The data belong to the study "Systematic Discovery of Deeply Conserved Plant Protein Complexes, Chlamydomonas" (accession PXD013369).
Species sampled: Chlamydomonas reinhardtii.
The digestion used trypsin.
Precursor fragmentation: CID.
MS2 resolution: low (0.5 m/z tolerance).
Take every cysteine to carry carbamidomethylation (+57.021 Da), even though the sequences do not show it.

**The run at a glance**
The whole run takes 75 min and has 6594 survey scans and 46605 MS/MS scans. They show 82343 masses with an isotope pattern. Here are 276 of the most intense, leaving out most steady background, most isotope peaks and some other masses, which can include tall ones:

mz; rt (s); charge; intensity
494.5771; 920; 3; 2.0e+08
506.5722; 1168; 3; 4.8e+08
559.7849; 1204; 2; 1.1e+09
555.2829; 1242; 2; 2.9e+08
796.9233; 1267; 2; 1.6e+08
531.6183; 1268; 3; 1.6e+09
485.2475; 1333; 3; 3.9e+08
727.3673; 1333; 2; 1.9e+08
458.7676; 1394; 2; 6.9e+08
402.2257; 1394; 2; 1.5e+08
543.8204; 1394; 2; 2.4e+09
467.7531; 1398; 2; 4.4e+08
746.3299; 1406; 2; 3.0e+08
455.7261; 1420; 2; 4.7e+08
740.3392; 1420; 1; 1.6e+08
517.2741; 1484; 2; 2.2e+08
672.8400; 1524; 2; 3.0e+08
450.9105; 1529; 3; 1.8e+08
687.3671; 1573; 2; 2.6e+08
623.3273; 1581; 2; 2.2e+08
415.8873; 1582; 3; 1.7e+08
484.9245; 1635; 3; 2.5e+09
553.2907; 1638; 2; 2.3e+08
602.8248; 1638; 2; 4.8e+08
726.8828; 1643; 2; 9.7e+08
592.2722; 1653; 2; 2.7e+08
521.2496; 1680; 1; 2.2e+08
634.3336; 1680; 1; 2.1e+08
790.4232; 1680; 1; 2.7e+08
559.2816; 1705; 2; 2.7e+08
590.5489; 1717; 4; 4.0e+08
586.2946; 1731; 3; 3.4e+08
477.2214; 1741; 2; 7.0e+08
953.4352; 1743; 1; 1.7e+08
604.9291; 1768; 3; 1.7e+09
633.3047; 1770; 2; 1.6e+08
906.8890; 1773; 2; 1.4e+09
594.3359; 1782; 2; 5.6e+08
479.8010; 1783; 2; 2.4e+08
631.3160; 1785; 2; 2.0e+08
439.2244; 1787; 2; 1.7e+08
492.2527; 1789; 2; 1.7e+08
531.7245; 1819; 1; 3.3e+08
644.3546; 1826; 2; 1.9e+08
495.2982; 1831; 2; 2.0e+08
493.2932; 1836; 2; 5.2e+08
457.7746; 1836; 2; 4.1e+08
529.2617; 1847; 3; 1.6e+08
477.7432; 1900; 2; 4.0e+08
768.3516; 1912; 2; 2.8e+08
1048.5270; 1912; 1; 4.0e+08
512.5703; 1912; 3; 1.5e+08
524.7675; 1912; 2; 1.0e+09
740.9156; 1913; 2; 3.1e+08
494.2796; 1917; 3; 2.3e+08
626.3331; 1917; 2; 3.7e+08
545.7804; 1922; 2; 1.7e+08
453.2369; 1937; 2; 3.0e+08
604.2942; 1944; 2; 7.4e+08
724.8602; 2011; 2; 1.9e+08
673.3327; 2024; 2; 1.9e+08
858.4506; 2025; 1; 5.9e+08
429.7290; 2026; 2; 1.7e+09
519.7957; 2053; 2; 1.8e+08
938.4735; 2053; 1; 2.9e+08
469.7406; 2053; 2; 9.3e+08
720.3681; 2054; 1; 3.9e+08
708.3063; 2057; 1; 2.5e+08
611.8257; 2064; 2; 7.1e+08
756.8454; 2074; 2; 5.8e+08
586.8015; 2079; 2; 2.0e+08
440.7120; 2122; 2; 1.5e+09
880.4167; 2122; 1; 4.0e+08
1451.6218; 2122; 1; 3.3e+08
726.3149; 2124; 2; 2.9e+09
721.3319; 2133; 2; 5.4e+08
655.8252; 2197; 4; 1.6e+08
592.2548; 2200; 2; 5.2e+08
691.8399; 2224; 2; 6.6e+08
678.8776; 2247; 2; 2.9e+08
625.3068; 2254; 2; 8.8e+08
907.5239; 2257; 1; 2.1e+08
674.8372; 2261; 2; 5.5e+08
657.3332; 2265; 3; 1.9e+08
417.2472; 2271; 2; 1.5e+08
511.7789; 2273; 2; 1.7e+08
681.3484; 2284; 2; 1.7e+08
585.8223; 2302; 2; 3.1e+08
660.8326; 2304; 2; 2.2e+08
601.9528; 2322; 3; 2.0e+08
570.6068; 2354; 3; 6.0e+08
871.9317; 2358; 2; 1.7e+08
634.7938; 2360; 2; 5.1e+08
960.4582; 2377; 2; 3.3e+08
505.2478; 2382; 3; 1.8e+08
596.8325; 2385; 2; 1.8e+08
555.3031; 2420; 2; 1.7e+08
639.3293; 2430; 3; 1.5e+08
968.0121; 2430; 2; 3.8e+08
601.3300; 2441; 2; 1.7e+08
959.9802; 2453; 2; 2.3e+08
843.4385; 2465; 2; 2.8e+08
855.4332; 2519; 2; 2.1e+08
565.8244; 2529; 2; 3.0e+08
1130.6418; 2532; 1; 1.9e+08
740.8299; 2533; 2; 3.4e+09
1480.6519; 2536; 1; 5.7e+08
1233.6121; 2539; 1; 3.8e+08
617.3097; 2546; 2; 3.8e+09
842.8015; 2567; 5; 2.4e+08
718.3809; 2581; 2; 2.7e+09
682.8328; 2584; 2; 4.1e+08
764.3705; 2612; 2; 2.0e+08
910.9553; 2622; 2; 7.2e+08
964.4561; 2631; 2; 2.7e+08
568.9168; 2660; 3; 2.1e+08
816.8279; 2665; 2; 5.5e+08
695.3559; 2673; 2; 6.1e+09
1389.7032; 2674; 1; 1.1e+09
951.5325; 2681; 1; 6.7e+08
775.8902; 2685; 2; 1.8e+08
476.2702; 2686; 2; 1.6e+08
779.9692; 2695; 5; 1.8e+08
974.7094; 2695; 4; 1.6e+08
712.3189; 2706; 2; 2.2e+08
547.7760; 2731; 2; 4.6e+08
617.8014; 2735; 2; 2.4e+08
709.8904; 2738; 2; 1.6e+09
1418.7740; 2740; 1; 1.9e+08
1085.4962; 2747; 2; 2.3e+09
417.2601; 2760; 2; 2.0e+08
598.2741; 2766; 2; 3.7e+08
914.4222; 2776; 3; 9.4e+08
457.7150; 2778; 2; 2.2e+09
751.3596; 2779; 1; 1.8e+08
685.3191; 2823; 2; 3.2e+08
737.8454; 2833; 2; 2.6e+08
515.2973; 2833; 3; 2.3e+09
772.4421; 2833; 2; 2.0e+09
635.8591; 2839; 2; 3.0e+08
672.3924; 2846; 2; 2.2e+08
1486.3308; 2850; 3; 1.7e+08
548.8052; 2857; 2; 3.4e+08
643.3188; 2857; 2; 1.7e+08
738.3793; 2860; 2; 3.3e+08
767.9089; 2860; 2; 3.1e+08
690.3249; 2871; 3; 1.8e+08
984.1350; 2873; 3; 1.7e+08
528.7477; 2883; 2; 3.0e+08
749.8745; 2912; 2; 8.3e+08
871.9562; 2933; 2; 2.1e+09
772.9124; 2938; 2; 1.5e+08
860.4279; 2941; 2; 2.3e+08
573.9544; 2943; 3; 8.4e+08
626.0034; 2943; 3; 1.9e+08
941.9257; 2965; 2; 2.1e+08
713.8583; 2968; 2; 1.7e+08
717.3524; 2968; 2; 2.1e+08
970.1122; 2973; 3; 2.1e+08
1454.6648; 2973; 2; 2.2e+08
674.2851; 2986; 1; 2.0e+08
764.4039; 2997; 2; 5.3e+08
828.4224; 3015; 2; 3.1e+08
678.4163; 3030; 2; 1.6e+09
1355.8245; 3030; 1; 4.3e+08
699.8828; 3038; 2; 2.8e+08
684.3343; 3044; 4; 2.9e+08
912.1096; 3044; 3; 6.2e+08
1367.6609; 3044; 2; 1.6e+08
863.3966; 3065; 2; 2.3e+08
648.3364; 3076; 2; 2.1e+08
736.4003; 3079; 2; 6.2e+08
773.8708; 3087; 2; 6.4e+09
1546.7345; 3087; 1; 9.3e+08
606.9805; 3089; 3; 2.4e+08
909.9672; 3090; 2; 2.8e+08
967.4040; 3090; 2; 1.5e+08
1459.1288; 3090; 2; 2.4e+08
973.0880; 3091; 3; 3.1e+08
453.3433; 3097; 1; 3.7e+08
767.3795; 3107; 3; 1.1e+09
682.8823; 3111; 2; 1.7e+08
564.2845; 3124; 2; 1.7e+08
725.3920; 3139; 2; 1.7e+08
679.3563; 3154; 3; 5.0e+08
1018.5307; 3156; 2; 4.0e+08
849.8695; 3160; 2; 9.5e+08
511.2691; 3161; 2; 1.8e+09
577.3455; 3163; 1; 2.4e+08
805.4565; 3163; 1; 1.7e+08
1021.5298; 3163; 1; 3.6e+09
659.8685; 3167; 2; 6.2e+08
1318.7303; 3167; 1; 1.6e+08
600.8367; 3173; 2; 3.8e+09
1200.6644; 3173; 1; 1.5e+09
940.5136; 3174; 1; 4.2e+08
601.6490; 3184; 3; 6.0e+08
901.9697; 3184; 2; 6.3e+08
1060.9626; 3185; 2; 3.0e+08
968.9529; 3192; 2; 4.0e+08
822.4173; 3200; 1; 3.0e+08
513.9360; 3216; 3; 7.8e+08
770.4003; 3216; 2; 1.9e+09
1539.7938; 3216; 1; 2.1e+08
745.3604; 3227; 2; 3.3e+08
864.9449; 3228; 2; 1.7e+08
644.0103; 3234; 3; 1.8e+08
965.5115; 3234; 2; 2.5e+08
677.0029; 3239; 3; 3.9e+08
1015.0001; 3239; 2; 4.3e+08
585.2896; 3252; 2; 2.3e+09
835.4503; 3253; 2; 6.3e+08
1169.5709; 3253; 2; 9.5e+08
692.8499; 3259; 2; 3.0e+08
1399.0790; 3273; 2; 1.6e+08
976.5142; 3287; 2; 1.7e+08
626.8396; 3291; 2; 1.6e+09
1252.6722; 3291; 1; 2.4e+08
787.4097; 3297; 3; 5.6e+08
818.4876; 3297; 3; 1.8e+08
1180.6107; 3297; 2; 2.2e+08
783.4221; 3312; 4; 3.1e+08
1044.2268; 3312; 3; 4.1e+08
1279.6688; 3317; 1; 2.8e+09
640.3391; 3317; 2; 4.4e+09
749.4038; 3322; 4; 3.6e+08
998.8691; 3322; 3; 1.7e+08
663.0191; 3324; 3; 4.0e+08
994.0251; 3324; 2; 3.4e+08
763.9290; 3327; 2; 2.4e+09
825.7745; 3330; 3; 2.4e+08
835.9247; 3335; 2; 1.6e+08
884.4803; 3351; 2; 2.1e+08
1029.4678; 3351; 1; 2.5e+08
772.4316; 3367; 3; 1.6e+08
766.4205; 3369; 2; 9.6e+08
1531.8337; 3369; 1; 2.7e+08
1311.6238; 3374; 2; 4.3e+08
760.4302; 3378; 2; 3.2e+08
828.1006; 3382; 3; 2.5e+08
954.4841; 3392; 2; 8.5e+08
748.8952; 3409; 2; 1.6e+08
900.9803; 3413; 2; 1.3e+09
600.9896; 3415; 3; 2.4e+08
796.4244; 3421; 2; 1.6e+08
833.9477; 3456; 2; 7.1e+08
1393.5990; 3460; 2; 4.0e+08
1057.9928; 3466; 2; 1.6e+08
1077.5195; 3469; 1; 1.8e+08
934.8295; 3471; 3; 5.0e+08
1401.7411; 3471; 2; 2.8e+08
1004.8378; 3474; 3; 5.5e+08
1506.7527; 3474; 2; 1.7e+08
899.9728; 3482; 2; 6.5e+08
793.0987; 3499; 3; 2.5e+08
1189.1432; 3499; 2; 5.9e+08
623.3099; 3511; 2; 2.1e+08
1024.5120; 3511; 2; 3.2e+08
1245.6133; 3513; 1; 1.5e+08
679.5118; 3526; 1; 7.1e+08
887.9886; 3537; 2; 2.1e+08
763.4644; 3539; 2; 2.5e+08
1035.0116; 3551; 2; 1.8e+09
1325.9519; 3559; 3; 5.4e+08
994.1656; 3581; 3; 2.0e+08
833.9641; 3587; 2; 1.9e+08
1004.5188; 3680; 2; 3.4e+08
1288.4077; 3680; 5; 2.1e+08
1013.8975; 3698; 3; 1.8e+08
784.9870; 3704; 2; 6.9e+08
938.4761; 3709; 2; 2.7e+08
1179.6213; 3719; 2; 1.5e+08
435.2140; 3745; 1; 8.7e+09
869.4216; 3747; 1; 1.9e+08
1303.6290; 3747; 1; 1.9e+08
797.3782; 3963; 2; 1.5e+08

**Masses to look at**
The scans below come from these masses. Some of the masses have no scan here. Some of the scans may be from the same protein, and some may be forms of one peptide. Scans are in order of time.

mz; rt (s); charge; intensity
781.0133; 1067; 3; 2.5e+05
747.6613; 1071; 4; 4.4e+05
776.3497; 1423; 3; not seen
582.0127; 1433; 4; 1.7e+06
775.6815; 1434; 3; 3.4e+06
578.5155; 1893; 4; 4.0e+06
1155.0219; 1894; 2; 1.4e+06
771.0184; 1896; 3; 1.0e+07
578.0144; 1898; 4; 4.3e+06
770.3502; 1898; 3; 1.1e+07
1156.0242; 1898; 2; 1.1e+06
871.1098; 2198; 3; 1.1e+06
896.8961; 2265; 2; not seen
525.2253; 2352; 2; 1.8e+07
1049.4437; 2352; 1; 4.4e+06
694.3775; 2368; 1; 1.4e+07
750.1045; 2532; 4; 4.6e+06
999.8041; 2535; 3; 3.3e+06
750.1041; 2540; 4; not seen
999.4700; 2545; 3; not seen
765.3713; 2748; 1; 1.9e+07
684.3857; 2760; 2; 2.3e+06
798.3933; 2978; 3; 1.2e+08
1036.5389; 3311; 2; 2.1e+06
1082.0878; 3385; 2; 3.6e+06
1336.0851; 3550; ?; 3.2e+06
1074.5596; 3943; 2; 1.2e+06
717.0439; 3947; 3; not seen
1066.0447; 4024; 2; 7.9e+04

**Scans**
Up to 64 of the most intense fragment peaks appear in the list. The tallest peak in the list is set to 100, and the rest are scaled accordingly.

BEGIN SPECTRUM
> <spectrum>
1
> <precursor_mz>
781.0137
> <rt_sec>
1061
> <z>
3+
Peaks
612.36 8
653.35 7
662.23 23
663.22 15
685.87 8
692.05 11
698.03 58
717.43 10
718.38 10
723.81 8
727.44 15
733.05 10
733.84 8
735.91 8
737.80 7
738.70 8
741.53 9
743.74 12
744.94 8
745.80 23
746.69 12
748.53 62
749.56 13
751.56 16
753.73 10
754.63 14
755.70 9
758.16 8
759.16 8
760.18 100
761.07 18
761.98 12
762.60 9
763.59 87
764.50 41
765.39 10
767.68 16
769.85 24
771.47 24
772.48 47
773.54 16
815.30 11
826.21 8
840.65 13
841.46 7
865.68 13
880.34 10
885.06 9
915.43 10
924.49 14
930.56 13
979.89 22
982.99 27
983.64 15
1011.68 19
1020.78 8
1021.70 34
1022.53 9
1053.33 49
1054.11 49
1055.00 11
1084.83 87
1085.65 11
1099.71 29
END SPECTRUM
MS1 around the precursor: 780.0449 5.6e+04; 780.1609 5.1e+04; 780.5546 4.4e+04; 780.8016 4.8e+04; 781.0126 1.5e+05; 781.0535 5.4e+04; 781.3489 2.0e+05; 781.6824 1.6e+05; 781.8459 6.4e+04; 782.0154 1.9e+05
Rank 1: VHM[+15.9949]EVTSAM[+15.9949]PHEAQVPECEK
Estimated confidence: strong
From: Apple domain-containing protein (CHLRE_09g397623v5, A0A2K3DEP4)
Fragment assignments: 1053.33 is y18^2+; 771.47 is y13^2+; 662.23 is y5 or y11^2+; 840.65 is b15^2+; 865.68 is y15^2+; 612.36 is b5; 735.91 is y12^2+

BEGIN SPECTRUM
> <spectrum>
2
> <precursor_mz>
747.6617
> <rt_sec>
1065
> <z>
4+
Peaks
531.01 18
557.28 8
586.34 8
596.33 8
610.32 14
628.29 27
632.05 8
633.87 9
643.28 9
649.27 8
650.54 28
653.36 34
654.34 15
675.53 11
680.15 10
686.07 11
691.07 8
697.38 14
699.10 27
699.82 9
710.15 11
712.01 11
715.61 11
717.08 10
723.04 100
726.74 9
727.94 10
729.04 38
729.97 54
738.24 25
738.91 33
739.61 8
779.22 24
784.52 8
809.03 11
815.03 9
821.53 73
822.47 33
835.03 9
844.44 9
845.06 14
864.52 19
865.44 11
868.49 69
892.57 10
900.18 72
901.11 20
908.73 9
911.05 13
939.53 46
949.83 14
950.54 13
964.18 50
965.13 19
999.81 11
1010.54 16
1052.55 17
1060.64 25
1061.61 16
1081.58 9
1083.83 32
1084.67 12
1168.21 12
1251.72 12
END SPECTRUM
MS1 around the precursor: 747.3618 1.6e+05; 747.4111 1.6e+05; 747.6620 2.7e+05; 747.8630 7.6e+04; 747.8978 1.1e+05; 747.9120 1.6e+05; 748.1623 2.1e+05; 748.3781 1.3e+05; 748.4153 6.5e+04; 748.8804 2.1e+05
Rank 1: no confident match

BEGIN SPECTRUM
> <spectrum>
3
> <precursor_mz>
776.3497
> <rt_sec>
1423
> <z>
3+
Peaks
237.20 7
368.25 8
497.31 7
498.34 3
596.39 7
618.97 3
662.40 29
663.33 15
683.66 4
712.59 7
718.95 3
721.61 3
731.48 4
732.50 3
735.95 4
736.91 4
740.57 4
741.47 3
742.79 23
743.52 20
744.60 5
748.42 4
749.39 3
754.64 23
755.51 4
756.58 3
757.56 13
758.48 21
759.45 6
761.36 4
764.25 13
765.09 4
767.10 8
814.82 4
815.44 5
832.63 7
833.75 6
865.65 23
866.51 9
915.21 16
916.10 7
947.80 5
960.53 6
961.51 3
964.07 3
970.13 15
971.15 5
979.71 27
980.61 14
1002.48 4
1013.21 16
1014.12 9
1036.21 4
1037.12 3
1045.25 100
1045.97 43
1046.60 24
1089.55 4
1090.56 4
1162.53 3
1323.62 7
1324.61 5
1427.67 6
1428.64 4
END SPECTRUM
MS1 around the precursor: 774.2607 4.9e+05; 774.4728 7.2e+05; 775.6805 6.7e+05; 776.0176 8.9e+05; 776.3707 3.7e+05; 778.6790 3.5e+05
Rank 1: VHMEVTSAM[+15.9949]PHEAQVPECEK selected as M+2
Estimated confidence: very strong
From: Apple domain-containing protein (CHLRE_09g397623v5, A0A2K3DEP4)
Fragment assignments: 1045.25 is y18^2+; 662.40 is y5 or y11^2+; 979.71 is y17^2+; 865.65 is y15^2+; 742.79 is y19^3+; 743.52 is y6-18; 915.21 is y16^2+; 368.25 is b3; 237.20 is b2; 1323.62 is y11; 596.39 is b5; 497.31 is b4; 832.63 is b15^2+; 960.53 is y8; 1324.61 is y11 isotope; 744.60 is y6-18 isotope; 761.36 is y6; 1002.48 is b9; 1089.55 is y9; 735.95 is y12^2+; 961.51 is y8 isotope; 618.97 is b11^2+; 718.95 is b13^2+

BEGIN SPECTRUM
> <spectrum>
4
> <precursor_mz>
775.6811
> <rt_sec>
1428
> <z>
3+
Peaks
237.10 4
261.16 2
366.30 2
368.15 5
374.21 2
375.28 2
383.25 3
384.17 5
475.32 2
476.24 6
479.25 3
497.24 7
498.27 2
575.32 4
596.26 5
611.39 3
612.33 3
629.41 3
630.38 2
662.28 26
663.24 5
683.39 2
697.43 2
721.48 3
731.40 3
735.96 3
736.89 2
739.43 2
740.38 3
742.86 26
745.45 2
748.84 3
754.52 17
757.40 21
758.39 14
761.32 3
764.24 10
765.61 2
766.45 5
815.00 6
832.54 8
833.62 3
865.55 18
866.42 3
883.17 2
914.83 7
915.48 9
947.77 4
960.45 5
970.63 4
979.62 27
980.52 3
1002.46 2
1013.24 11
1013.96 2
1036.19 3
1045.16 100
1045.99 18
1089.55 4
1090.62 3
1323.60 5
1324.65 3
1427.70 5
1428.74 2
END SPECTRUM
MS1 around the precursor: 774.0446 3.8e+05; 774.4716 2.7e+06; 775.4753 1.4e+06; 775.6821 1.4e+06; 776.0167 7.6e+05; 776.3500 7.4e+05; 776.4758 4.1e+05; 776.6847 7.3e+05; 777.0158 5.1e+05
Compared with scan 1, this peptide measures about 16.00 Da lighter. The peaks in common include scan 1's y12^2+ and y15^2+. Shifted by that mass, divided by the ion's charge: scan 1's b5 to 596.26, b15^2+ to 832.54, y18^2+ to 1045.16.
Rank 1: VHMEVTSAM[+15.9949]PHEAQVPECEK
Estimated confidence: very strong
From: Apple domain-containing protein (CHLRE_09g397623v5, A0A2K3DEP4)
Fragment assignments: 1045.16 is y18^2+; 979.62 is y17^2+; 662.28 is y5; 742.86 is y19^3+; 865.55 is y15^2+; 832.54 is b15^2+; 914.83 is y16^2+; 497.24 is b4; 815.00 is y14^2+; 1323.60 is y11; 368.15 is b3; 766.45 is b7-18; 663.24 is y5 isotope; 960.45 is y8; 596.26 is b5; 1089.55 is y9; 237.10 is b2; 735.96 is y12^2+; 479.25 is b4-18; 761.32 is y6; 1324.65 is y11 isotope; 1090.62 is y9 isotope; 1002.46 is b9; 683.39 is b12^2+; 498.27 is b4 isotope; 697.43 is b6

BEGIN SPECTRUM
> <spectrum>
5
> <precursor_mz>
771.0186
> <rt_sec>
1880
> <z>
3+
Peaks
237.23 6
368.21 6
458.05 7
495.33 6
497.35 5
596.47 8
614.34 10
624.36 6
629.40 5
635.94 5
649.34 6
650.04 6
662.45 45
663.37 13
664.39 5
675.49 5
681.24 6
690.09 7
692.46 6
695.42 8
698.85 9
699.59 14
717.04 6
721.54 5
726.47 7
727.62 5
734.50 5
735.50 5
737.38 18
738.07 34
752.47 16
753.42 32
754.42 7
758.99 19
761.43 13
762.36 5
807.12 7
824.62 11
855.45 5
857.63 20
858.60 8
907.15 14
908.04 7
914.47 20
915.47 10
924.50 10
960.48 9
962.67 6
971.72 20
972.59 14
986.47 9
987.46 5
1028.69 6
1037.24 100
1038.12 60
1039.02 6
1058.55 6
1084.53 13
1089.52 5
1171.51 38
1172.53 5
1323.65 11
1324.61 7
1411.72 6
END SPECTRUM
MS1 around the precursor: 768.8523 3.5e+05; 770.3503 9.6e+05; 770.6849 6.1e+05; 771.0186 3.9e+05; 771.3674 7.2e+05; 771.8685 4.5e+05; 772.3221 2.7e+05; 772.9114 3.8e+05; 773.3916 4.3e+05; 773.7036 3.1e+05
Rank 1: VHMEVTSAMPHEAQVPECEK selected as M+2
Estimated confidence: very strong
From: Apple domain-containing protein (CHLRE_09g397623v5, A0A2K3DEP4)
Fragment assignments: 1037.24 is y18^2+; 662.45 is y11^2+ or y5; 971.72 is y17^2+; 857.63 is y15^2+; 737.38 is y19^3+; 907.15 is y16^2+; 761.43 is y6; 1323.65 is y11; 824.62 is b15^2+; 960.48 is y8; 986.47 is b9; 596.47 is b5; 1324.61 is y11 isotope; 807.12 is y14^2+; 368.21 is b3; 237.23 is b2; 675.49 is b12^2+; 1089.52 is y9; 855.45 is b8; 497.35 is b4; 762.36 is y6 isotope; 987.46 is b9 isotope

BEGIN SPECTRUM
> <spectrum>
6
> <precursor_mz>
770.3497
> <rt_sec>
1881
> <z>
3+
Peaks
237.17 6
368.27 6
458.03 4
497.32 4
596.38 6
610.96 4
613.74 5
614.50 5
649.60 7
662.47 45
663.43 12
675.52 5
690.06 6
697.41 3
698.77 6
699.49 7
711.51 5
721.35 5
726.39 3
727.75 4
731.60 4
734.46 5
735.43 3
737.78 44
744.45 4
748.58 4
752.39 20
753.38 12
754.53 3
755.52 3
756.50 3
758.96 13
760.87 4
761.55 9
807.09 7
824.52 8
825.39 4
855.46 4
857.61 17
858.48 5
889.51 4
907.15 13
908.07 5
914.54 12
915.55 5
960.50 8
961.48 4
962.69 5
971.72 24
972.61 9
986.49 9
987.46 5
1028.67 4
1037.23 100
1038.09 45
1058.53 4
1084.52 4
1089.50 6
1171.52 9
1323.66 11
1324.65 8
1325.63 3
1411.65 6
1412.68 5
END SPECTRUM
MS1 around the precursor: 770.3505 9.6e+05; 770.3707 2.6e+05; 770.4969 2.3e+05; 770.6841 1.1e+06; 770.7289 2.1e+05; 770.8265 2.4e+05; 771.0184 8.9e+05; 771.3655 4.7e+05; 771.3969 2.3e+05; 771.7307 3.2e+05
Compared with scan 4, the neutral mass is about 15.99 Da lighter. The peaks in common include scan 4's b3, b4, b5, b6, y6, y8, y9 and y11. Moved by the same mass, divided by the ion's charge: that scan's b9 to 986.49, b12^2+ to 675.52, b15^2+ to 824.52, y14^2+ to 807.09, y15^2+ to 857.61.
Rank 1: VHMEVTSAMPHEAQVPECEK
Estimated confidence: very strong
From: Apple domain-containing protein (CHLRE_09g397623v5, A0A2K3DEP4)
Fragment assignments: 1037.23 is y18^2+; 662.47 is y11^2+ or y5; 737.78 is y19^3+; 971.72 is y17^2+; 857.61 is y15^2+; 907.15 is y16^2+; 1323.66 is y11; 761.55 is y6; 986.49 is b9; 960.50 is y8; 824.52 is b15^2+; 1324.65 is y11 isotope; 807.09 is y14^2+; 596.38 is b5; 368.27 is b3; 237.17 is b2; 1089.50 is y9; 675.52 is b12^2+; 613.74 is y10^2+; 987.46 is b9 isotope; 497.32 is b4; 855.46 is b8; 961.48 is y8 isotope; 610.96 is b11^2+; 889.51 is y7; 744.45 is y6-17; 697.41 is b6

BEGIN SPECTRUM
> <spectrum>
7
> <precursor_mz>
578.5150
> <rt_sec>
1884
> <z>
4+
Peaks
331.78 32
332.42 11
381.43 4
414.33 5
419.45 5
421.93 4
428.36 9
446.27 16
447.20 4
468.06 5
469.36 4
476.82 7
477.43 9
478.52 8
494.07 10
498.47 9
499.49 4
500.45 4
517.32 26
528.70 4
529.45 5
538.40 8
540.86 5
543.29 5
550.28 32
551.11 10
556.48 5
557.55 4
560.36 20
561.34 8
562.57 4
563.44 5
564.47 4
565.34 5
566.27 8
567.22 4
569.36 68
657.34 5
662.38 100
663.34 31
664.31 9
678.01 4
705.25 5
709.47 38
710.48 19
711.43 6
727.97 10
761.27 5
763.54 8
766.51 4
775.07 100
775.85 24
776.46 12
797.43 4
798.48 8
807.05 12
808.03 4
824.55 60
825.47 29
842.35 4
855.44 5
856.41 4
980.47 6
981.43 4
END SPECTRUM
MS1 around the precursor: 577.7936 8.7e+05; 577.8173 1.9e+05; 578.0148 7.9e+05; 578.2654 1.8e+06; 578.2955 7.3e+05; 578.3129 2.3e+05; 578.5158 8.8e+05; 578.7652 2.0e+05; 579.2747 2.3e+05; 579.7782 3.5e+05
Rank 1: VHMEVTSAMPHEAQVPECEK selected as M+2
Estimated confidence: strong
From: Apple domain-containing protein (CHLRE_09g397623v5, A0A2K3DEP4)
Fragment assignments: 775.07 is b14^2+; 662.38 is y5 or y11^2+; 824.55 is b15^2+; 550.28 is b15^3+; 331.78 is y5^2+; 807.05 is y14^2+; 727.97 is y12^2+; 494.07 is b9^2+; 428.36 is b8^2+; 538.40 is y14^3+; 763.54 is y13^2+; 855.44 is b8; 565.34 is y4; 761.27 is y6

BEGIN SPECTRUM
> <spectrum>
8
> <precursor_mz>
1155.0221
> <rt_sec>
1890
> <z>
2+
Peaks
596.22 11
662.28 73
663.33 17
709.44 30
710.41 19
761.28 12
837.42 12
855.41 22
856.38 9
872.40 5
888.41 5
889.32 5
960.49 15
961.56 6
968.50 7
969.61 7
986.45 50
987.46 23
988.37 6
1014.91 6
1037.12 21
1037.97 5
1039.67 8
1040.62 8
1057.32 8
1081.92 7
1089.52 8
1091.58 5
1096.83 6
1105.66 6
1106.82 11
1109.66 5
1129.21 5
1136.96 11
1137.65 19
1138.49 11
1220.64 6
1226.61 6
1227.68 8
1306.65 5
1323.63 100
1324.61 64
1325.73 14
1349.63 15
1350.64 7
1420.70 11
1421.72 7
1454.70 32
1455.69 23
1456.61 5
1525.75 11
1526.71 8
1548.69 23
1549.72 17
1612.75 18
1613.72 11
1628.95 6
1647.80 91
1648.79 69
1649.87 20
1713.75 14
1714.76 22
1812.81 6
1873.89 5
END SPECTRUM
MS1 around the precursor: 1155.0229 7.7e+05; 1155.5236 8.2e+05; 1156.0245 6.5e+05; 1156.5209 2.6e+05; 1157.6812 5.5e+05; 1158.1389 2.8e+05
The same neutral mass as scan 6, in a different charge state and at about the same time. Recurring here: scan 6's b8, b9, y6, y7, y8, y9, y11 and y18^2+.
Rank 1: VHMEVTSAMPHEAQVPECEK
Estimated confidence: very strong
From: Apple domain-containing protein (CHLRE_09g397623v5, A0A2K3DEP4)
Fragment assignments: 1323.63 is y11; 1647.80 is b15; 662.28 is y5; 1648.79 is b15 isotope; 1324.61 is y11 isotope; 986.45 is b9; 1454.70 is y12; 1548.69 is b14; 987.46 is b9 isotope; 1455.69 is y12 isotope; 855.41 is b8; 1037.12 is y18^2+; 1612.75 is y14; 663.33 is y5 isotope; 1549.72 is b14 isotope; 1349.63 is b12; 960.49 is y8; 1713.75 is y15; 761.28 is y6; 837.42 is b8-18; 1525.75 is y13; 1420.70 is b13; 1613.72 is y14 isotope; 596.22 is b5; 856.38 is b8 isotope; 1526.71 is y13 isotope; 1089.52 is y9; 1350.64 is b12 isotope; 1421.72 is b13 isotope; 968.50 is b9-18; 961.56 is y8 isotope; 1812.81 is y16; 1226.61 is y10; 1220.64 is b11; 1105.66 is y19^2+; 889.32 is y7; 1873.89 is b17; 1306.65 is y11-17; 872.40 is y7-17

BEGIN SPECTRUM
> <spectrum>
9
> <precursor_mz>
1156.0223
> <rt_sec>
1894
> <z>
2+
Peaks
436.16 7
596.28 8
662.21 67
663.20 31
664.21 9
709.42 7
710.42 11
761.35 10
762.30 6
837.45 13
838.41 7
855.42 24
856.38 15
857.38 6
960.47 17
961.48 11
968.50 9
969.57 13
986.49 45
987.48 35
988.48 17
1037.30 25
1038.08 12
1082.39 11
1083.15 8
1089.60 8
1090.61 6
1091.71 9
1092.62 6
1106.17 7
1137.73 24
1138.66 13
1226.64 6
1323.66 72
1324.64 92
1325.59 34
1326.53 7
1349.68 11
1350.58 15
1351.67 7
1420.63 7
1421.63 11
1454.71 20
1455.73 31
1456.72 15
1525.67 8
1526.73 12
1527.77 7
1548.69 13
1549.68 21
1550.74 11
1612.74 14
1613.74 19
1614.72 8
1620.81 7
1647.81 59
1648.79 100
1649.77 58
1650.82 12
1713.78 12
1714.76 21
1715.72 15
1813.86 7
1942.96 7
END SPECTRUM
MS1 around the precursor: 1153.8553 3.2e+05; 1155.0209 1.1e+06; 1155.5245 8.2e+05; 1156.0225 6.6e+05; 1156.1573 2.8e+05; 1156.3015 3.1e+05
Rank 1: VHMEVTSAMPHEAQVPECEK selected as M+2
Estimated confidence: strong
From: Apple domain-containing protein (CHLRE_09g397623v5, A0A2K3DEP4)
Fragment assignments: 1323.66 is y11; 662.21 is y5 or y11^2+; 1647.81 is b15; 986.49 is b9; 987.48 is b9 isotope; 1037.30 is y18^2+; 855.42 is b8; 1454.71 is y12; 960.47 is y8; 856.38 is b8 isotope; 1612.74 is y14; 1548.69 is b14; 837.45 is b8-18; 1713.78 is y15; 961.48 is y8 isotope; 1349.68 is b12; 761.35 is y6; 968.50 is b9-18; 596.28 is b5; 1525.67 is y13; 1089.60 is y9; 436.16 is y3; 1420.63 is b13; 1090.61 is y9 isotope; 762.30 is y6 isotope; 1226.64 is y10

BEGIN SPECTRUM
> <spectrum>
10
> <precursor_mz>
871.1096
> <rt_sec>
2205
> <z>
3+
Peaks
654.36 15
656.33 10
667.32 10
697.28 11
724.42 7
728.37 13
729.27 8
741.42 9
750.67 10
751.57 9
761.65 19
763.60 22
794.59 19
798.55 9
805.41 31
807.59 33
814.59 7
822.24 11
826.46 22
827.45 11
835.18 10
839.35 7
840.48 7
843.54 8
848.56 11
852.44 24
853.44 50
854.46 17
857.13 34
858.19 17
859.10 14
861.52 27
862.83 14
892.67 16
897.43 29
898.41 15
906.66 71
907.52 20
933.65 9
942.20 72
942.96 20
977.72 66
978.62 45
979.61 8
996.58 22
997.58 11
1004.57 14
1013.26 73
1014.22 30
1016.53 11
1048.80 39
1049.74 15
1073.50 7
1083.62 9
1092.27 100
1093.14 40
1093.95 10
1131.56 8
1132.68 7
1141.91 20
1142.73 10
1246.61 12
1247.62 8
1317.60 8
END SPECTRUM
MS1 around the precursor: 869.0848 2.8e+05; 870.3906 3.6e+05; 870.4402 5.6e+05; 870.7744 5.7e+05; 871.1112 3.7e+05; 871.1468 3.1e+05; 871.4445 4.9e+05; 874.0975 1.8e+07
Rank 1: IENEAGLKYFDGILAESDGIMVAR
Estimated confidence: very weak
Close rivals: ASGPNAKAEHTWNIHLSAAGPTAPGR (very weak)
Another sequence also explains some of the peaks.
Fragment assignments under the best match: 977.72 is y9; 978.62 is y9 isotope; 1048.80 is y10; 761.65 is y7; 1049.74 is y10 isotope; 848.56 is y8

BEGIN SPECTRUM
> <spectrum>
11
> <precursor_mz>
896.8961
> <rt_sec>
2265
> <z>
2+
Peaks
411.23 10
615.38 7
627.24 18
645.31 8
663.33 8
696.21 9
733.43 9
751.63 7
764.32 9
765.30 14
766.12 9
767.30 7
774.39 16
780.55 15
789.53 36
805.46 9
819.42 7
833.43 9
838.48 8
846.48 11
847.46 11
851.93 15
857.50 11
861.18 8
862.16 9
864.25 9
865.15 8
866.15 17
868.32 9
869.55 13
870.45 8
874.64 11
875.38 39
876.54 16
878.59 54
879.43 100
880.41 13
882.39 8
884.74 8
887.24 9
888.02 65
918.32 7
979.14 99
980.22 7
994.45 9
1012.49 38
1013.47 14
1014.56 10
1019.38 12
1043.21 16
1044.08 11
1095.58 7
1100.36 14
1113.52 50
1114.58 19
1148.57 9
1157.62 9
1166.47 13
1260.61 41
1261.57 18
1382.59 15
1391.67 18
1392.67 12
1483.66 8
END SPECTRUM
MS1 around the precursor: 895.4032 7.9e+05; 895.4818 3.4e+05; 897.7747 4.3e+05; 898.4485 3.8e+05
Rank 1: TNGEMFTHTFSETYK
Estimated confidence: very strong
From: F-ATPase gamma subunit (CHLRE_15g635850v5, A0A2K3CWG2)
Fragment assignments: 888.02 is parent-18^2+; 1113.52 is y9; 1260.61 is y10; 875.38 is y7; 1012.49 is y8; 789.53 is y13^2+; 1114.58 is y9 isotope; 627.24 is y5; 1391.67 is y11; 1261.57 is y10 isotope; 876.54 is y7 isotope; 774.39 is y6; 780.55 is y13-18^2+; 1382.59 is b12; 1013.47 is y8 isotope; 1166.47 is b10; 1019.38 is b9; 1392.67 is y11 isotope; 846.48 is y14^2+; 411.23 is y3; 994.45 is y8-18; 1148.57 is b10-18; 764.32 is b7-17; 663.33 is b6-17; 1483.66 is b13; 1095.58 is y9-18; 918.32 is b8

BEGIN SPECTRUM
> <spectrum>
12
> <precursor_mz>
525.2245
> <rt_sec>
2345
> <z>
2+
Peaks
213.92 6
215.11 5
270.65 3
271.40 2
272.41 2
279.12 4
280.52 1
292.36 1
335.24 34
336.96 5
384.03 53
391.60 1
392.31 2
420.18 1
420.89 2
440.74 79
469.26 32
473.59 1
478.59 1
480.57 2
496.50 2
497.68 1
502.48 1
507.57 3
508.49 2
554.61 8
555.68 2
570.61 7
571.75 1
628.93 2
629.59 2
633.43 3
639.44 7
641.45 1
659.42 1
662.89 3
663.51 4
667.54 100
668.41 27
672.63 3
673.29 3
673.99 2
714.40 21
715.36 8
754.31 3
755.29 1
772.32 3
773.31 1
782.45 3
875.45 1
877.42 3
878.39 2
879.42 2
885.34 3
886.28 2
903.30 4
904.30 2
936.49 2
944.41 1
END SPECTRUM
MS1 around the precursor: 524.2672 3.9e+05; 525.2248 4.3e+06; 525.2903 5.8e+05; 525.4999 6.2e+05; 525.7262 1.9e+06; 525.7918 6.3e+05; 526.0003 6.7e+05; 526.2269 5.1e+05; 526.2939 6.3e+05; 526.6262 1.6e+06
Rank 1: DGYCYLMK
Estimated confidence: strong
From: Apple domain-containing protein (CHLRE_09g397623v5, A0A2K3DEP4)
Fragment assignments: 714.40 is y5; 715.36 is y5 isotope; 903.30 is b7; 877.42 is y6; 772.32 is b6; 885.34 is b7-18; 754.31 is b6-18; 904.30 is b7 isotope; 878.39 is y6 isotope; 886.28 is b7-18 isotope; 773.31 is b6 isotope; 755.29 is b6-18 isotope

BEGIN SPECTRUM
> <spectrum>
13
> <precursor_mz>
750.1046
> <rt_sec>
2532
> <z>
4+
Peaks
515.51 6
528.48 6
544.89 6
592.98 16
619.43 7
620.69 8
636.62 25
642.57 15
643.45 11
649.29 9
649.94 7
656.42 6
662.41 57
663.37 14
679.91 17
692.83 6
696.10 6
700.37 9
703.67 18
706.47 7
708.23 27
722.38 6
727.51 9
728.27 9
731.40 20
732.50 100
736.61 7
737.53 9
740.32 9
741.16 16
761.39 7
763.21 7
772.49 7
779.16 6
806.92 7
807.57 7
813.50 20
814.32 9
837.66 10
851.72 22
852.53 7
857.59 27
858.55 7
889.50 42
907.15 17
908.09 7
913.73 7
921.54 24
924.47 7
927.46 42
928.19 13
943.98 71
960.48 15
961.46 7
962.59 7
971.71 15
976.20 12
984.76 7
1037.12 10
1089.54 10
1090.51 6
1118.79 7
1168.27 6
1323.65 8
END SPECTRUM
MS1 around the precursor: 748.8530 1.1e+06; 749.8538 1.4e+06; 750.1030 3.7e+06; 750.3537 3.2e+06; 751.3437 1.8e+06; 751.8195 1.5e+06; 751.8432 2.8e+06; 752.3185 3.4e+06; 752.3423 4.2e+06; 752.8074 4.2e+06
Rank 1: APYLDKVHMEVTSAMPHEAQVPECEK selected as M+1
Estimated confidence: very strong
From: Apple domain-containing protein (CHLRE_09g397623v5, A0A2K3DEP4)
Fragment assignments: 662.41 is y5; 889.50 is y7; 857.59 is y15^2+; 851.72 is y22^3+; 813.50 is y21^3+; 703.67 is b19^3+; 907.15 is y16^2+; 679.91 is b18^3+; 592.98 is b10^2+; 642.57 is b11^2+; 971.71 is y17^2+; 960.48 is y8; 663.37 is y5 isotope; 976.20 is y25^3+; 1037.12 is y18^2+; 837.66 is b15^2+; 1089.54 is y9; 737.53 is y19^3+; 727.51 is b13-18^2+; 1323.65 is y11; 961.46 is y8 isotope; 761.39 is y6; 736.61 is b13^2+; 806.92 is y14^2+; 1118.79 is b20^2+; 924.47 is b8; 1090.51 is y9 isotope; 528.48 is b9^2+; 1168.27 is b21^2+

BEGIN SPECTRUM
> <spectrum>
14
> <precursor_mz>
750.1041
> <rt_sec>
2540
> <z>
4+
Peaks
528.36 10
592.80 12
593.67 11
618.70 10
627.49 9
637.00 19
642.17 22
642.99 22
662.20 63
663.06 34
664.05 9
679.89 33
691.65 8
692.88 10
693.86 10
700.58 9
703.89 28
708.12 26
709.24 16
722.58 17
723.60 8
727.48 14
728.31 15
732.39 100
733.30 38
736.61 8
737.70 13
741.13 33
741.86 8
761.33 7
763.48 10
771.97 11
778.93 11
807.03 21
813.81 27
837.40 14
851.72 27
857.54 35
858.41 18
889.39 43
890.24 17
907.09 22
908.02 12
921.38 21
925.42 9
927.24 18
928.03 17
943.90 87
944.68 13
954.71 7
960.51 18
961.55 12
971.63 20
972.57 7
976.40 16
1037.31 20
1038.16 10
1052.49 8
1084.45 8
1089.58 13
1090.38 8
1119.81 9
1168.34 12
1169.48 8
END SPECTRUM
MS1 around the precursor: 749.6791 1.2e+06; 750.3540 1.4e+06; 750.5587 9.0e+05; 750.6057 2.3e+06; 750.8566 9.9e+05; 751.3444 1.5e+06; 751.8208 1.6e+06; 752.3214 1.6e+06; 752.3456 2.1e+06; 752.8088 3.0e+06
Rank 1: APYLDKVHMEVTSAMPHEAQVPECEK selected as M+1
Estimated confidence: very strong
From: Apple domain-containing protein (CHLRE_09g397623v5, A0A2K3DEP4)
Fragment assignments: 943.90 is y24^3+; 662.20 is y5; 889.39 is y7; 857.54 is y15^2+; 663.06 is y5 isotope; 679.89 is b18^3+; 907.09 is y16^2+; 807.03 is y14^2+; 971.63 is y17^2+; 960.51 is y8; 890.24 is y7 isotope; 837.40 is b15^2+; 1089.58 is y9; 1168.34 is b21^2+; 592.80 is b10^2+; 961.55 is y8 isotope; 771.97 is b14^2+; 528.36 is b9^2+; 692.88 is b12^2+; 736.61 is b13^2+; 761.33 is y6; 954.71 is b17^2+

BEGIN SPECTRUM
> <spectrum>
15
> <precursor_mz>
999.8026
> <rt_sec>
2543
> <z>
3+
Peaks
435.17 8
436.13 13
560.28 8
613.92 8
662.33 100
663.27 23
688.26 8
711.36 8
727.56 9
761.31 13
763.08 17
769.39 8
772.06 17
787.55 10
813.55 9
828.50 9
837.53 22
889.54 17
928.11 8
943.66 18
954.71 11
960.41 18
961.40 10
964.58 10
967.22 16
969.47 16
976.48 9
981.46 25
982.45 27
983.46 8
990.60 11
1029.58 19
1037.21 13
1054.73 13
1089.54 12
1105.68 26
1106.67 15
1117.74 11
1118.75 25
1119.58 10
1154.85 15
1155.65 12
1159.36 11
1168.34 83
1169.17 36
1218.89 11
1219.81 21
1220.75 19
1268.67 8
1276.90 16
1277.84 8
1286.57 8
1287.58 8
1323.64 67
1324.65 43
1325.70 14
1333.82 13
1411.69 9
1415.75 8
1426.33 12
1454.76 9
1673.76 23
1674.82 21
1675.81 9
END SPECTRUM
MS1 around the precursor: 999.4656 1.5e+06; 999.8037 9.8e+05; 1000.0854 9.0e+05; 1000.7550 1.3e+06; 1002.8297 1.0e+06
Rank 1: APYLDKVHMEVTSAMPHEAQVPECEK selected as M+1
Estimated confidence: very strong
From: Apple domain-containing protein (CHLRE_09g397623v5, A0A2K3DEP4)
Fragment assignments: 662.33 is y5; 1168.34 is b21^2+; 1323.64 is y11; 1324.65 is y11 isotope; 1105.68 is y19^2+; 1118.75 is b20^2+; 663.27 is y5 isotope; 1673.76 is b15; 837.53 is b15^2+; 1674.82 is b15 isotope; 960.41 is y8; 772.06 is b14^2+; 763.08 is b14-18^2+ or y13^2+; 889.54 is y7; 1276.90 is y22^2+; 1154.85 is y20^2+; 1037.21 is y18^2+; 761.31 is y6; 1054.73 is b19^2+; 436.13 is y3; 1089.54 is y9; 954.71 is b17^2+; 961.40 is y8 isotope; 787.55 is b7; 828.50 is b15-18^2+; 1454.76 is y12; 727.56 is b13-18^2+; 613.92 is y10^2+; 560.28 is b5; 769.39 is b7-18; 688.26 is b6

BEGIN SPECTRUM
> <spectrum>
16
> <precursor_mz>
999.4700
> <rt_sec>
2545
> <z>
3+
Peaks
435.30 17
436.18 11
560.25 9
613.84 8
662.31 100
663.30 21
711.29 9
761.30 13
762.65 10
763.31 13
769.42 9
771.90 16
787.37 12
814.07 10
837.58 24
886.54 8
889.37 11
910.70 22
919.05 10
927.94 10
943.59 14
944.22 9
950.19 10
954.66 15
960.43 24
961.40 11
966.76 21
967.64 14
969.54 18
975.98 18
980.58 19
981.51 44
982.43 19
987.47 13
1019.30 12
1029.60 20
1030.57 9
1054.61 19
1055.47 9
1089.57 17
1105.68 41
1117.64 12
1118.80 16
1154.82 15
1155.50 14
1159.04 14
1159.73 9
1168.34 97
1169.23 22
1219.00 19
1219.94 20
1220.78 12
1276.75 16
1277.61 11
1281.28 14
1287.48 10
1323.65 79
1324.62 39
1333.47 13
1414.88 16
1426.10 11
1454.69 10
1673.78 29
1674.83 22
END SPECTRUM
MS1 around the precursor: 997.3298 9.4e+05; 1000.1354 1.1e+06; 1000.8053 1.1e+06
Compared with scan 8, this peptide measures about 687.36 Da heavier. Shared peaks include scan 8's y5, y6, y7, y8, y9, y11, y12 and y19^2+. Moved by the same mass: that scan's b9 to 1673.78 (b15 here).
Rank 1: APYLDKVHMEVTSAMPHEAQVPECEK
Estimated confidence: very strong
From: Apple domain-containing protein (CHLRE_09g397623v5, A0A2K3DEP4)
Fragment assignments: 662.31 is y5; 1168.34 is b21^2+; 1323.65 is y11; 1105.68 is y19^2+; 1324.62 is y11 isotope; 1673.78 is b15; 837.58 is b15^2+; 960.43 is y8; 1674.83 is b15 isotope; 663.30 is y5 isotope; 1054.61 is b19^2+; 1219.00 is y21^2+; 975.98 is y25^3+; 1089.57 is y9; 1414.88 is y24^2+; 1118.80 is b20^2+; 1276.75 is y22^2+; 771.90 is b14^2+; 954.66 is b17^2+; 1281.28 is b23^2+; 1155.50 is y20^2+; 1159.04 is b21-18^2+; 1333.47 is y23^2+; 761.30 is y6; 787.37 is b7; 1019.30 is b18^2+; 436.18 is y3; 961.40 is y8 isotope; 889.37 is y7; 1454.69 is y12; 560.25 is b5; 769.42 is b7-18; 613.84 is y10^2+

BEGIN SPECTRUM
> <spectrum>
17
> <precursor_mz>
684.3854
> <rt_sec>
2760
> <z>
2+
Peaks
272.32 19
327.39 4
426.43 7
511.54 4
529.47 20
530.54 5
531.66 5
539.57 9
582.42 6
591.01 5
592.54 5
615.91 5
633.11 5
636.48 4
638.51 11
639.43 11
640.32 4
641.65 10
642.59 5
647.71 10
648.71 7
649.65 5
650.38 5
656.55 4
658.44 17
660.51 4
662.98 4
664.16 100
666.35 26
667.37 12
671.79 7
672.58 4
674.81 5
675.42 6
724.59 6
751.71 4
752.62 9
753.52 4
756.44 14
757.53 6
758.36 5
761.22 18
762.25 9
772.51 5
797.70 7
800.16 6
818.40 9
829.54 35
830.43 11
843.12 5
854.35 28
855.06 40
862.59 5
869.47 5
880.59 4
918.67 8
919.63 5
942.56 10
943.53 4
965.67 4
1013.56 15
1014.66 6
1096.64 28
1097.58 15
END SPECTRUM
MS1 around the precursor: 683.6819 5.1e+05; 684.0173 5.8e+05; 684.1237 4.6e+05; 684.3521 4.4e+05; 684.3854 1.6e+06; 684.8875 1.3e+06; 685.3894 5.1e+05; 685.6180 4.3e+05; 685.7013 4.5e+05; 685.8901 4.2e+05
Rank 1: LAGIAIGNGLTDPR
Estimated confidence: very strong
From: Carboxypeptidase (CHLRE_01g011300v5, A0A2K3E5K9)
Fragment assignments: 829.54 is y8; 1096.64 is b12; 272.32 is y2; 658.44 is y6; 1097.58 is b12 isotope; 1013.56 is y10; 830.43 is y8 isotope; 942.56 is y9; 539.57 is b6; 426.43 is b5; 1014.66 is y10 isotope; 675.42 is parent-18^2+; 772.51 is y7; 592.54 is y12^2+; 862.59 is b10-18; 880.59 is b10; 943.53 is y9 isotope; 327.39 is a4

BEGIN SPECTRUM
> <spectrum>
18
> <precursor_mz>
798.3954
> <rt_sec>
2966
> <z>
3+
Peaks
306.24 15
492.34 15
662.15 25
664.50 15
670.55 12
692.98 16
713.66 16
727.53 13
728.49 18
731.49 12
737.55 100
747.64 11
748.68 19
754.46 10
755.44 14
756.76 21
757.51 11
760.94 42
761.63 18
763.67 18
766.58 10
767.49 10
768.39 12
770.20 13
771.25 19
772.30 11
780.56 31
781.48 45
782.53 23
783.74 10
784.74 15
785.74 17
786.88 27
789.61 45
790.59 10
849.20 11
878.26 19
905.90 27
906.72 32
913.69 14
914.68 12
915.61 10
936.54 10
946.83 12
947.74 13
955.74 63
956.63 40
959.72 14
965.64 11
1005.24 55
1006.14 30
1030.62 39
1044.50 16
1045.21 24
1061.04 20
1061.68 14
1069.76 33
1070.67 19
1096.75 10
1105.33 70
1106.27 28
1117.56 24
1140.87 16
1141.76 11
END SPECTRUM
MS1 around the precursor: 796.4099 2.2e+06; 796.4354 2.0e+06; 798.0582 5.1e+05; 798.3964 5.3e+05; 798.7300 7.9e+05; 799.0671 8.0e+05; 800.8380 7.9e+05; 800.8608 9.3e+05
Rank 1: IAAEVVNDKELFEEWKGEMR
Estimated confidence: very strong
From: Aspartate aminotransferase (CHLRE_02g097900v5, A8I263)
Fragment assignments: 1105.33 is y18^2+; 955.74 is y15^2+; 1005.24 is y16^2+; 760.94 is y19^3+; 1069.76 is y17^2+; 905.90 is y14^2+; 1140.87 is y19^2+; 1044.50 is b18^2+; 492.34 is y4; 306.24 is y2; 727.53 is y11^2+; 670.55 is y16^3+; 849.20 is y13^2+

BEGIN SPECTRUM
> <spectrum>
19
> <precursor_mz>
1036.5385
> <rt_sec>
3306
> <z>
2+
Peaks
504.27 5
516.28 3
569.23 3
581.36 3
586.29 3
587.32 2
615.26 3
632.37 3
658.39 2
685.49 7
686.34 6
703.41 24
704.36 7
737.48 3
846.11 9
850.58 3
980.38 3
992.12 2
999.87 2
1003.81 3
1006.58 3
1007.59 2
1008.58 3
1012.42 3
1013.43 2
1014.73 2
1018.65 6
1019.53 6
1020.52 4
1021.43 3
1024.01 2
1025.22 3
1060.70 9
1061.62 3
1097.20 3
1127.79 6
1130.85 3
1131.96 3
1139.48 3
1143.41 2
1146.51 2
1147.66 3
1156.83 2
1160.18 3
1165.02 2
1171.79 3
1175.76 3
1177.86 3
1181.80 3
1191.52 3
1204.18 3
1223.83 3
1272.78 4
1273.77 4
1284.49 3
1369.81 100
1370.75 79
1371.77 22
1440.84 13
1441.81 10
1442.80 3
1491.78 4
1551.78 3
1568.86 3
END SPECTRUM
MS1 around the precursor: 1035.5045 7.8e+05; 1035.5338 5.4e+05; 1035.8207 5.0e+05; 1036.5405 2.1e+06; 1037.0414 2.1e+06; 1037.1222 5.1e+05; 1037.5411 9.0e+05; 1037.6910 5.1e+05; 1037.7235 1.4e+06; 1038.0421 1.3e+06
Rank 1: FADVAQAPPDPILGVSEAFK
Estimated confidence: strong
From: Aspartate aminotransferase (CHLRE_02g097900v5, A8I263)
Fragment assignments: 1369.81 is y13; 1370.75 is y13 isotope; 703.41 is b7; 1440.84 is y14; 1441.81 is y14 isotope; 1060.70 is y10; 704.36 is b7 isotope; 504.27 is b5; 1272.78 is y12; 1491.78 is b15; 1273.77 is y12 isotope; 615.26 is b6-17; 737.48 is y7; 1061.62 is y10 isotope; 632.37 is b6; 1175.76 is y11; 581.36 is y5; 850.58 is y8; 1568.86 is y15

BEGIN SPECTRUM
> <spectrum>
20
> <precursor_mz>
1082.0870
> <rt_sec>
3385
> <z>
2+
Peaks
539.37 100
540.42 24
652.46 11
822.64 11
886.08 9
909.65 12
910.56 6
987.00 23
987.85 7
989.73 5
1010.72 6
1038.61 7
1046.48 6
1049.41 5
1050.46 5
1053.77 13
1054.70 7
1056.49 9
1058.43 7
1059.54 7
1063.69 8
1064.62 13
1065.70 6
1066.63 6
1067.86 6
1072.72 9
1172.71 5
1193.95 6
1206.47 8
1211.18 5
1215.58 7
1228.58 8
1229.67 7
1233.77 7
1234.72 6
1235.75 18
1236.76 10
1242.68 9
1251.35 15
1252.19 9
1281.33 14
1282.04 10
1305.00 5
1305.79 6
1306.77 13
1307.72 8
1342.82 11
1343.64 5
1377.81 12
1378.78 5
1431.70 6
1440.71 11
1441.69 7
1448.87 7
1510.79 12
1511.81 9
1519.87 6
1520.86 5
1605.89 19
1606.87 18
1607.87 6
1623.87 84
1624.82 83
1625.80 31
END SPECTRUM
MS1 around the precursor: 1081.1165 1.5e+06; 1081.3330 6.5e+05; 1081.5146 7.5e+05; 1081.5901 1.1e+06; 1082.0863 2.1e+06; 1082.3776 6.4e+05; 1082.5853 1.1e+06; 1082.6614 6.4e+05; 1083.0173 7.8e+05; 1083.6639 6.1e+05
Rank 1: AQTQTLAAAAYYSGLLPPGLR selected as M+1
Estimated confidence: very strong
From: Carboxypeptidase (CHLRE_01g011300v5, A0A2K3E5K9)
Fragment assignments: 539.37 is y5; 1623.87 is b16; 1624.82 is b16 isotope; 540.42 is y5 isotope; 1605.89 is b16-18; 1235.75 is y11; 1306.77 is y12; 909.65 is y9; 1377.81 is y13; 1510.79 is b15; 822.64 is y8; 652.46 is y6; 1236.76 is y11 isotope; 1511.81 is b15 isotope; 1307.72 is y12 isotope; 1448.87 is y14; 1519.87 is y15; 1520.86 is y15 isotope; 1378.78 is y13 isotope

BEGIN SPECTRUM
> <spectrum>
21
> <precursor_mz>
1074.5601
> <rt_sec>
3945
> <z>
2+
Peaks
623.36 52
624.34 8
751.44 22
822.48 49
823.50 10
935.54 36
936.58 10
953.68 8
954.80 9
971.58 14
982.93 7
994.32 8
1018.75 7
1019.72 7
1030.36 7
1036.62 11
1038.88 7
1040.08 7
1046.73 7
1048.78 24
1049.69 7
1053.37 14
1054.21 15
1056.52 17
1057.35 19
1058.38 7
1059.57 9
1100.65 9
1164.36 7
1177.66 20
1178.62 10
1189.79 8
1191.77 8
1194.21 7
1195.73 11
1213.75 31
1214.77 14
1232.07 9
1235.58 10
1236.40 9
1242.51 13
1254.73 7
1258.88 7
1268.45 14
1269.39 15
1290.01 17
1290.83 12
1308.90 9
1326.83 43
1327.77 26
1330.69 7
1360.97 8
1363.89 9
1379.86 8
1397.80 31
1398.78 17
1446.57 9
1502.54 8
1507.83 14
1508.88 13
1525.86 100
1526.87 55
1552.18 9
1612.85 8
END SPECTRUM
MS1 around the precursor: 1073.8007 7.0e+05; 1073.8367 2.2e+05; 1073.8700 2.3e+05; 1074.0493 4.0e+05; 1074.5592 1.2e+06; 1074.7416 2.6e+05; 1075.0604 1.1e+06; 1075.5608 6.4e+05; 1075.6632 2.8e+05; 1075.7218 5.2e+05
Rank 1: QATITTELIEIIAGASALM[+15.9949]DA
Estimated confidence: strong
From: F-ATPase gamma subunit (CHLRE_15g635850v5, A0A2K3CWG2)
Fragment assignments: 1525.86 is b15; 1526.87 is b15 isotope; 623.36 is y6; 822.48 is y9; 1326.83 is b12; 935.54 is y10; 1397.80 is b13; 1213.75 is b11; 1327.77 is b12 isotope; 751.44 is y8; 1177.66 is y12; 1398.78 is b13 isotope; 1507.83 is b15-18; 971.58 is b9; 1214.77 is b11 isotope; 1195.73 is b11-18; 1178.62 is y12 isotope; 936.58 is y10 isotope; 823.50 is y9 isotope; 1308.90 is b12-18; 1100.65 is b10; 624.34 is y6 isotope; 953.68 is b9-18; 1612.85 is b16; 1379.86 is b13-18

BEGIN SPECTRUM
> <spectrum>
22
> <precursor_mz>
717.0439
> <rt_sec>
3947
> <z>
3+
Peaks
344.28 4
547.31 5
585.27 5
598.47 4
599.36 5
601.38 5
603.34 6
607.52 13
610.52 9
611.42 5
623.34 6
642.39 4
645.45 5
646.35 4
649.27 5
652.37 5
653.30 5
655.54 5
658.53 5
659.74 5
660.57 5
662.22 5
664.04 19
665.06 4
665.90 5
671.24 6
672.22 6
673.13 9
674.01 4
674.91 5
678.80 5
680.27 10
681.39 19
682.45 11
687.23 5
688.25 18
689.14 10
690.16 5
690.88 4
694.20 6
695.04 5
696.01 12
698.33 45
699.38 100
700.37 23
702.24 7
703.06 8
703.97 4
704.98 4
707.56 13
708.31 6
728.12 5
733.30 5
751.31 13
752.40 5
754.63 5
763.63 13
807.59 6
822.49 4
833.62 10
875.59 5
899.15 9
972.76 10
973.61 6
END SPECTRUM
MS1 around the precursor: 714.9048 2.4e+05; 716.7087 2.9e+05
Rank 1: QATITTELIEIIAGASALM[+15.9949]DA selected as M+1
Estimated confidence: weak
From: F-ATPase gamma subunit (CHLRE_15g635850v5, A0A2K3CWG2), if the peptide is right
Fragment assignments: 699.38 is b13^2+; 664.04 is b12^2+; 751.31 is y8; 763.63 is b15^2+; 607.52 is b11^2+; 972.76 is b19^2+; 833.62 is b17-18^2+; 899.15 is b18^2+; 623.34 is y6; 694.20 is y7; 752.40 is y8 isotope; 822.49 is y9

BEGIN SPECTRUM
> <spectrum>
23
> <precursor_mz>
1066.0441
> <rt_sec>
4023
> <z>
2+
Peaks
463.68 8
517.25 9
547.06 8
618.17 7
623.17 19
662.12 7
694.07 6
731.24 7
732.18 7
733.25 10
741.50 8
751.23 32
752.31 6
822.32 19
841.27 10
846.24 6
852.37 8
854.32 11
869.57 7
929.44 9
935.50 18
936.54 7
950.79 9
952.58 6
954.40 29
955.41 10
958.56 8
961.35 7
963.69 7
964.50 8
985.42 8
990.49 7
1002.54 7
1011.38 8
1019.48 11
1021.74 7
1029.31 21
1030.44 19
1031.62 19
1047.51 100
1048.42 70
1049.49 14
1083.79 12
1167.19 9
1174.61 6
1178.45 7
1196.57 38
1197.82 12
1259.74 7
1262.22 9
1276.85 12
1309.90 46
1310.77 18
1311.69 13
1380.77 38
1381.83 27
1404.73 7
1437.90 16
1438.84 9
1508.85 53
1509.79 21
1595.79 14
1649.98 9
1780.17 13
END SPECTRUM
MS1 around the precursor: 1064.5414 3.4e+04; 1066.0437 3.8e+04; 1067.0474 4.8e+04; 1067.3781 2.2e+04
Against scan 21, the neutral mass is about 17.03 Da lighter. Shared peaks include scan 21's y6, y8, y9 and y10. Moved by the same mass: scan 21's b9 to 954.40, b10 to 1083.79, b11 to 1196.57, b12 to 1309.90, b13 to 1380.77.
Rank 1: [-17.0265]-QATITTELIEIIAGASALM[+15.9949]DA
Estimated confidence: very strong
From: F-ATPase gamma subunit (CHLRE_15g635850v5, A0A2K3CWG2)
Fragment assignments: 1508.85 is b15; 1309.90 is b12; 1380.77 is b13; 1196.57 is b11; 751.23 is y8; 954.40 is b9; 1381.83 is b13 isotope; 1509.79 is b15 isotope; 623.17 is y6; 822.32 is y9; 935.50 is y10; 1310.77 is b12 isotope; 1437.90 is b14; 1595.79 is b16; 1780.17 is b18; 1083.79 is b10; 955.41 is b9 isotope; 841.27 is b8; 733.25 is y8-18; 1438.84 is b14 isotope; 1649.98 is b17-17; 1178.45 is b11-18; 752.31 is y8 isotope; 694.07 is y7

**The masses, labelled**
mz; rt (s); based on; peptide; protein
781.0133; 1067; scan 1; VHM[+15.9949]EVTSAM[+15.9949]PHEAQVPECEK; Apple domain-containing protein (A0A2K3DEP4)
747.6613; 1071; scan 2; unknown; -
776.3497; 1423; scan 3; VHMEVTSAM[+15.9949]PHEAQVPECEK selected as M+2; Apple domain-containing protein (A0A2K3DEP4)
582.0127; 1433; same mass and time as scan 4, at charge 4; VHMEVTSAM[+15.9949]PHEAQVPECEK; Apple domain-containing protein (A0A2K3DEP4)
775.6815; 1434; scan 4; VHMEVTSAM[+15.9949]PHEAQVPECEK; Apple domain-containing protein (A0A2K3DEP4)
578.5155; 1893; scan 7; VHMEVTSAMPHEAQVPECEK selected as M+2; Apple domain-containing protein (A0A2K3DEP4)
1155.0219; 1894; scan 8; VHMEVTSAMPHEAQVPECEK; Apple domain-containing protein (A0A2K3DEP4)
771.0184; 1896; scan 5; VHMEVTSAMPHEAQVPECEK selected as M+2; Apple domain-containing protein (A0A2K3DEP4)
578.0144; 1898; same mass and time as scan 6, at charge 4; VHMEVTSAMPHEAQVPECEK; Apple domain-containing protein (A0A2K3DEP4)
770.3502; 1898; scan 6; VHMEVTSAMPHEAQVPECEK; Apple domain-containing protein (A0A2K3DEP4)
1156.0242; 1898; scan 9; VHMEVTSAMPHEAQVPECEK selected as M+2; Apple domain-containing protein (A0A2K3DEP4)
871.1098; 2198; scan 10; IENEAGLKYFDGILAESDGIMVAR (only a guess); -
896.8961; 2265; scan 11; TNGEMFTHTFSETYK; F-ATPase gamma subunit (A0A2K3CWG2)
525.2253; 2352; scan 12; DGYCYLMK; Apple domain-containing protein (A0A2K3DEP4)
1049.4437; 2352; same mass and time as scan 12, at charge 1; DGYCYLMK; Apple domain-containing protein (A0A2K3DEP4)
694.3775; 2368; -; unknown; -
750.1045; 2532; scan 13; APYLDKVHMEVTSAMPHEAQVPECEK selected as M+1; Apple domain-containing protein (A0A2K3DEP4)
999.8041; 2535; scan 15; APYLDKVHMEVTSAMPHEAQVPECEK selected as M+1; Apple domain-containing protein (A0A2K3DEP4)
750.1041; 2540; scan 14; APYLDKVHMEVTSAMPHEAQVPECEK selected as M+1; Apple domain-containing protein (A0A2K3DEP4)
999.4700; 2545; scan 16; APYLDKVHMEVTSAMPHEAQVPECEK; Apple domain-containing protein (A0A2K3DEP4)
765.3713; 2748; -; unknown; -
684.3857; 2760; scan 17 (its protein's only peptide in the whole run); LAGIAIGNGLTDPR; Carboxypeptidase (A0A2K3E5K9) (rests on one peptide)
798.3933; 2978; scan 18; IAAEVVNDKELFEEWKGEMR; Aspartate aminotransferase (A8I263)
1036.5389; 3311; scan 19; FADVAQAPPDPILGVSEAFK; Aspartate aminotransferase (A8I263)
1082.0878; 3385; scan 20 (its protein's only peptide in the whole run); AQTQTLAAAAYYSGLLPPGLR selected as M+1; Carboxypeptidase (A0A2K3E5K9) (rests on one peptide)
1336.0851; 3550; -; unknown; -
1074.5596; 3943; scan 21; QATITTELIEIIAGASALM[+15.9949]DA; F-ATPase gamma subunit (A0A2K3CWG2)
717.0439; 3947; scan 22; QATITTELIEIIAGASALM[+15.9949]DA selected as M+1 (uncertain); F-ATPase gamma subunit (A0A2K3CWG2), if the peptide is right
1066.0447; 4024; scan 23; [-17.0265]-QATITTELIEIIAGASALM[+15.9949]DA; F-ATPase gamma subunit (A0A2K3CWG2)

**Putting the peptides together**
- Scans 1, 3, 4, 5, 6, 7, 8, 9, 12, 13, 14, 15 and 16: 3 peptides of Apple domain-containing protein (CHLRE_09g397623v5, A0A2K3DEP4). These scans cover residues 151-176 and 193-200 of its 220 residues.
- Scans 11, 21 and 23: 2 peptides of F-ATPase gamma subunit (CHLRE_15g635850v5, A0A2K3CWG2). These scans cover residues 160-174 and 323-343 of its 343 residues. Scan 22 may belong here too.
- Scans 17 and 20: 2 peptides of Carboxypeptidase (CHLRE_01g011300v5, A0A2K3E5K9). These scans cover residues 245-279 of its 523 residues.
- Scans 18 and 19: 2 peptides of Aspartate aminotransferase (CHLRE_02g097900v5, A8I263). These scans cover residues 30-49 and 322-341 of its 428 residues.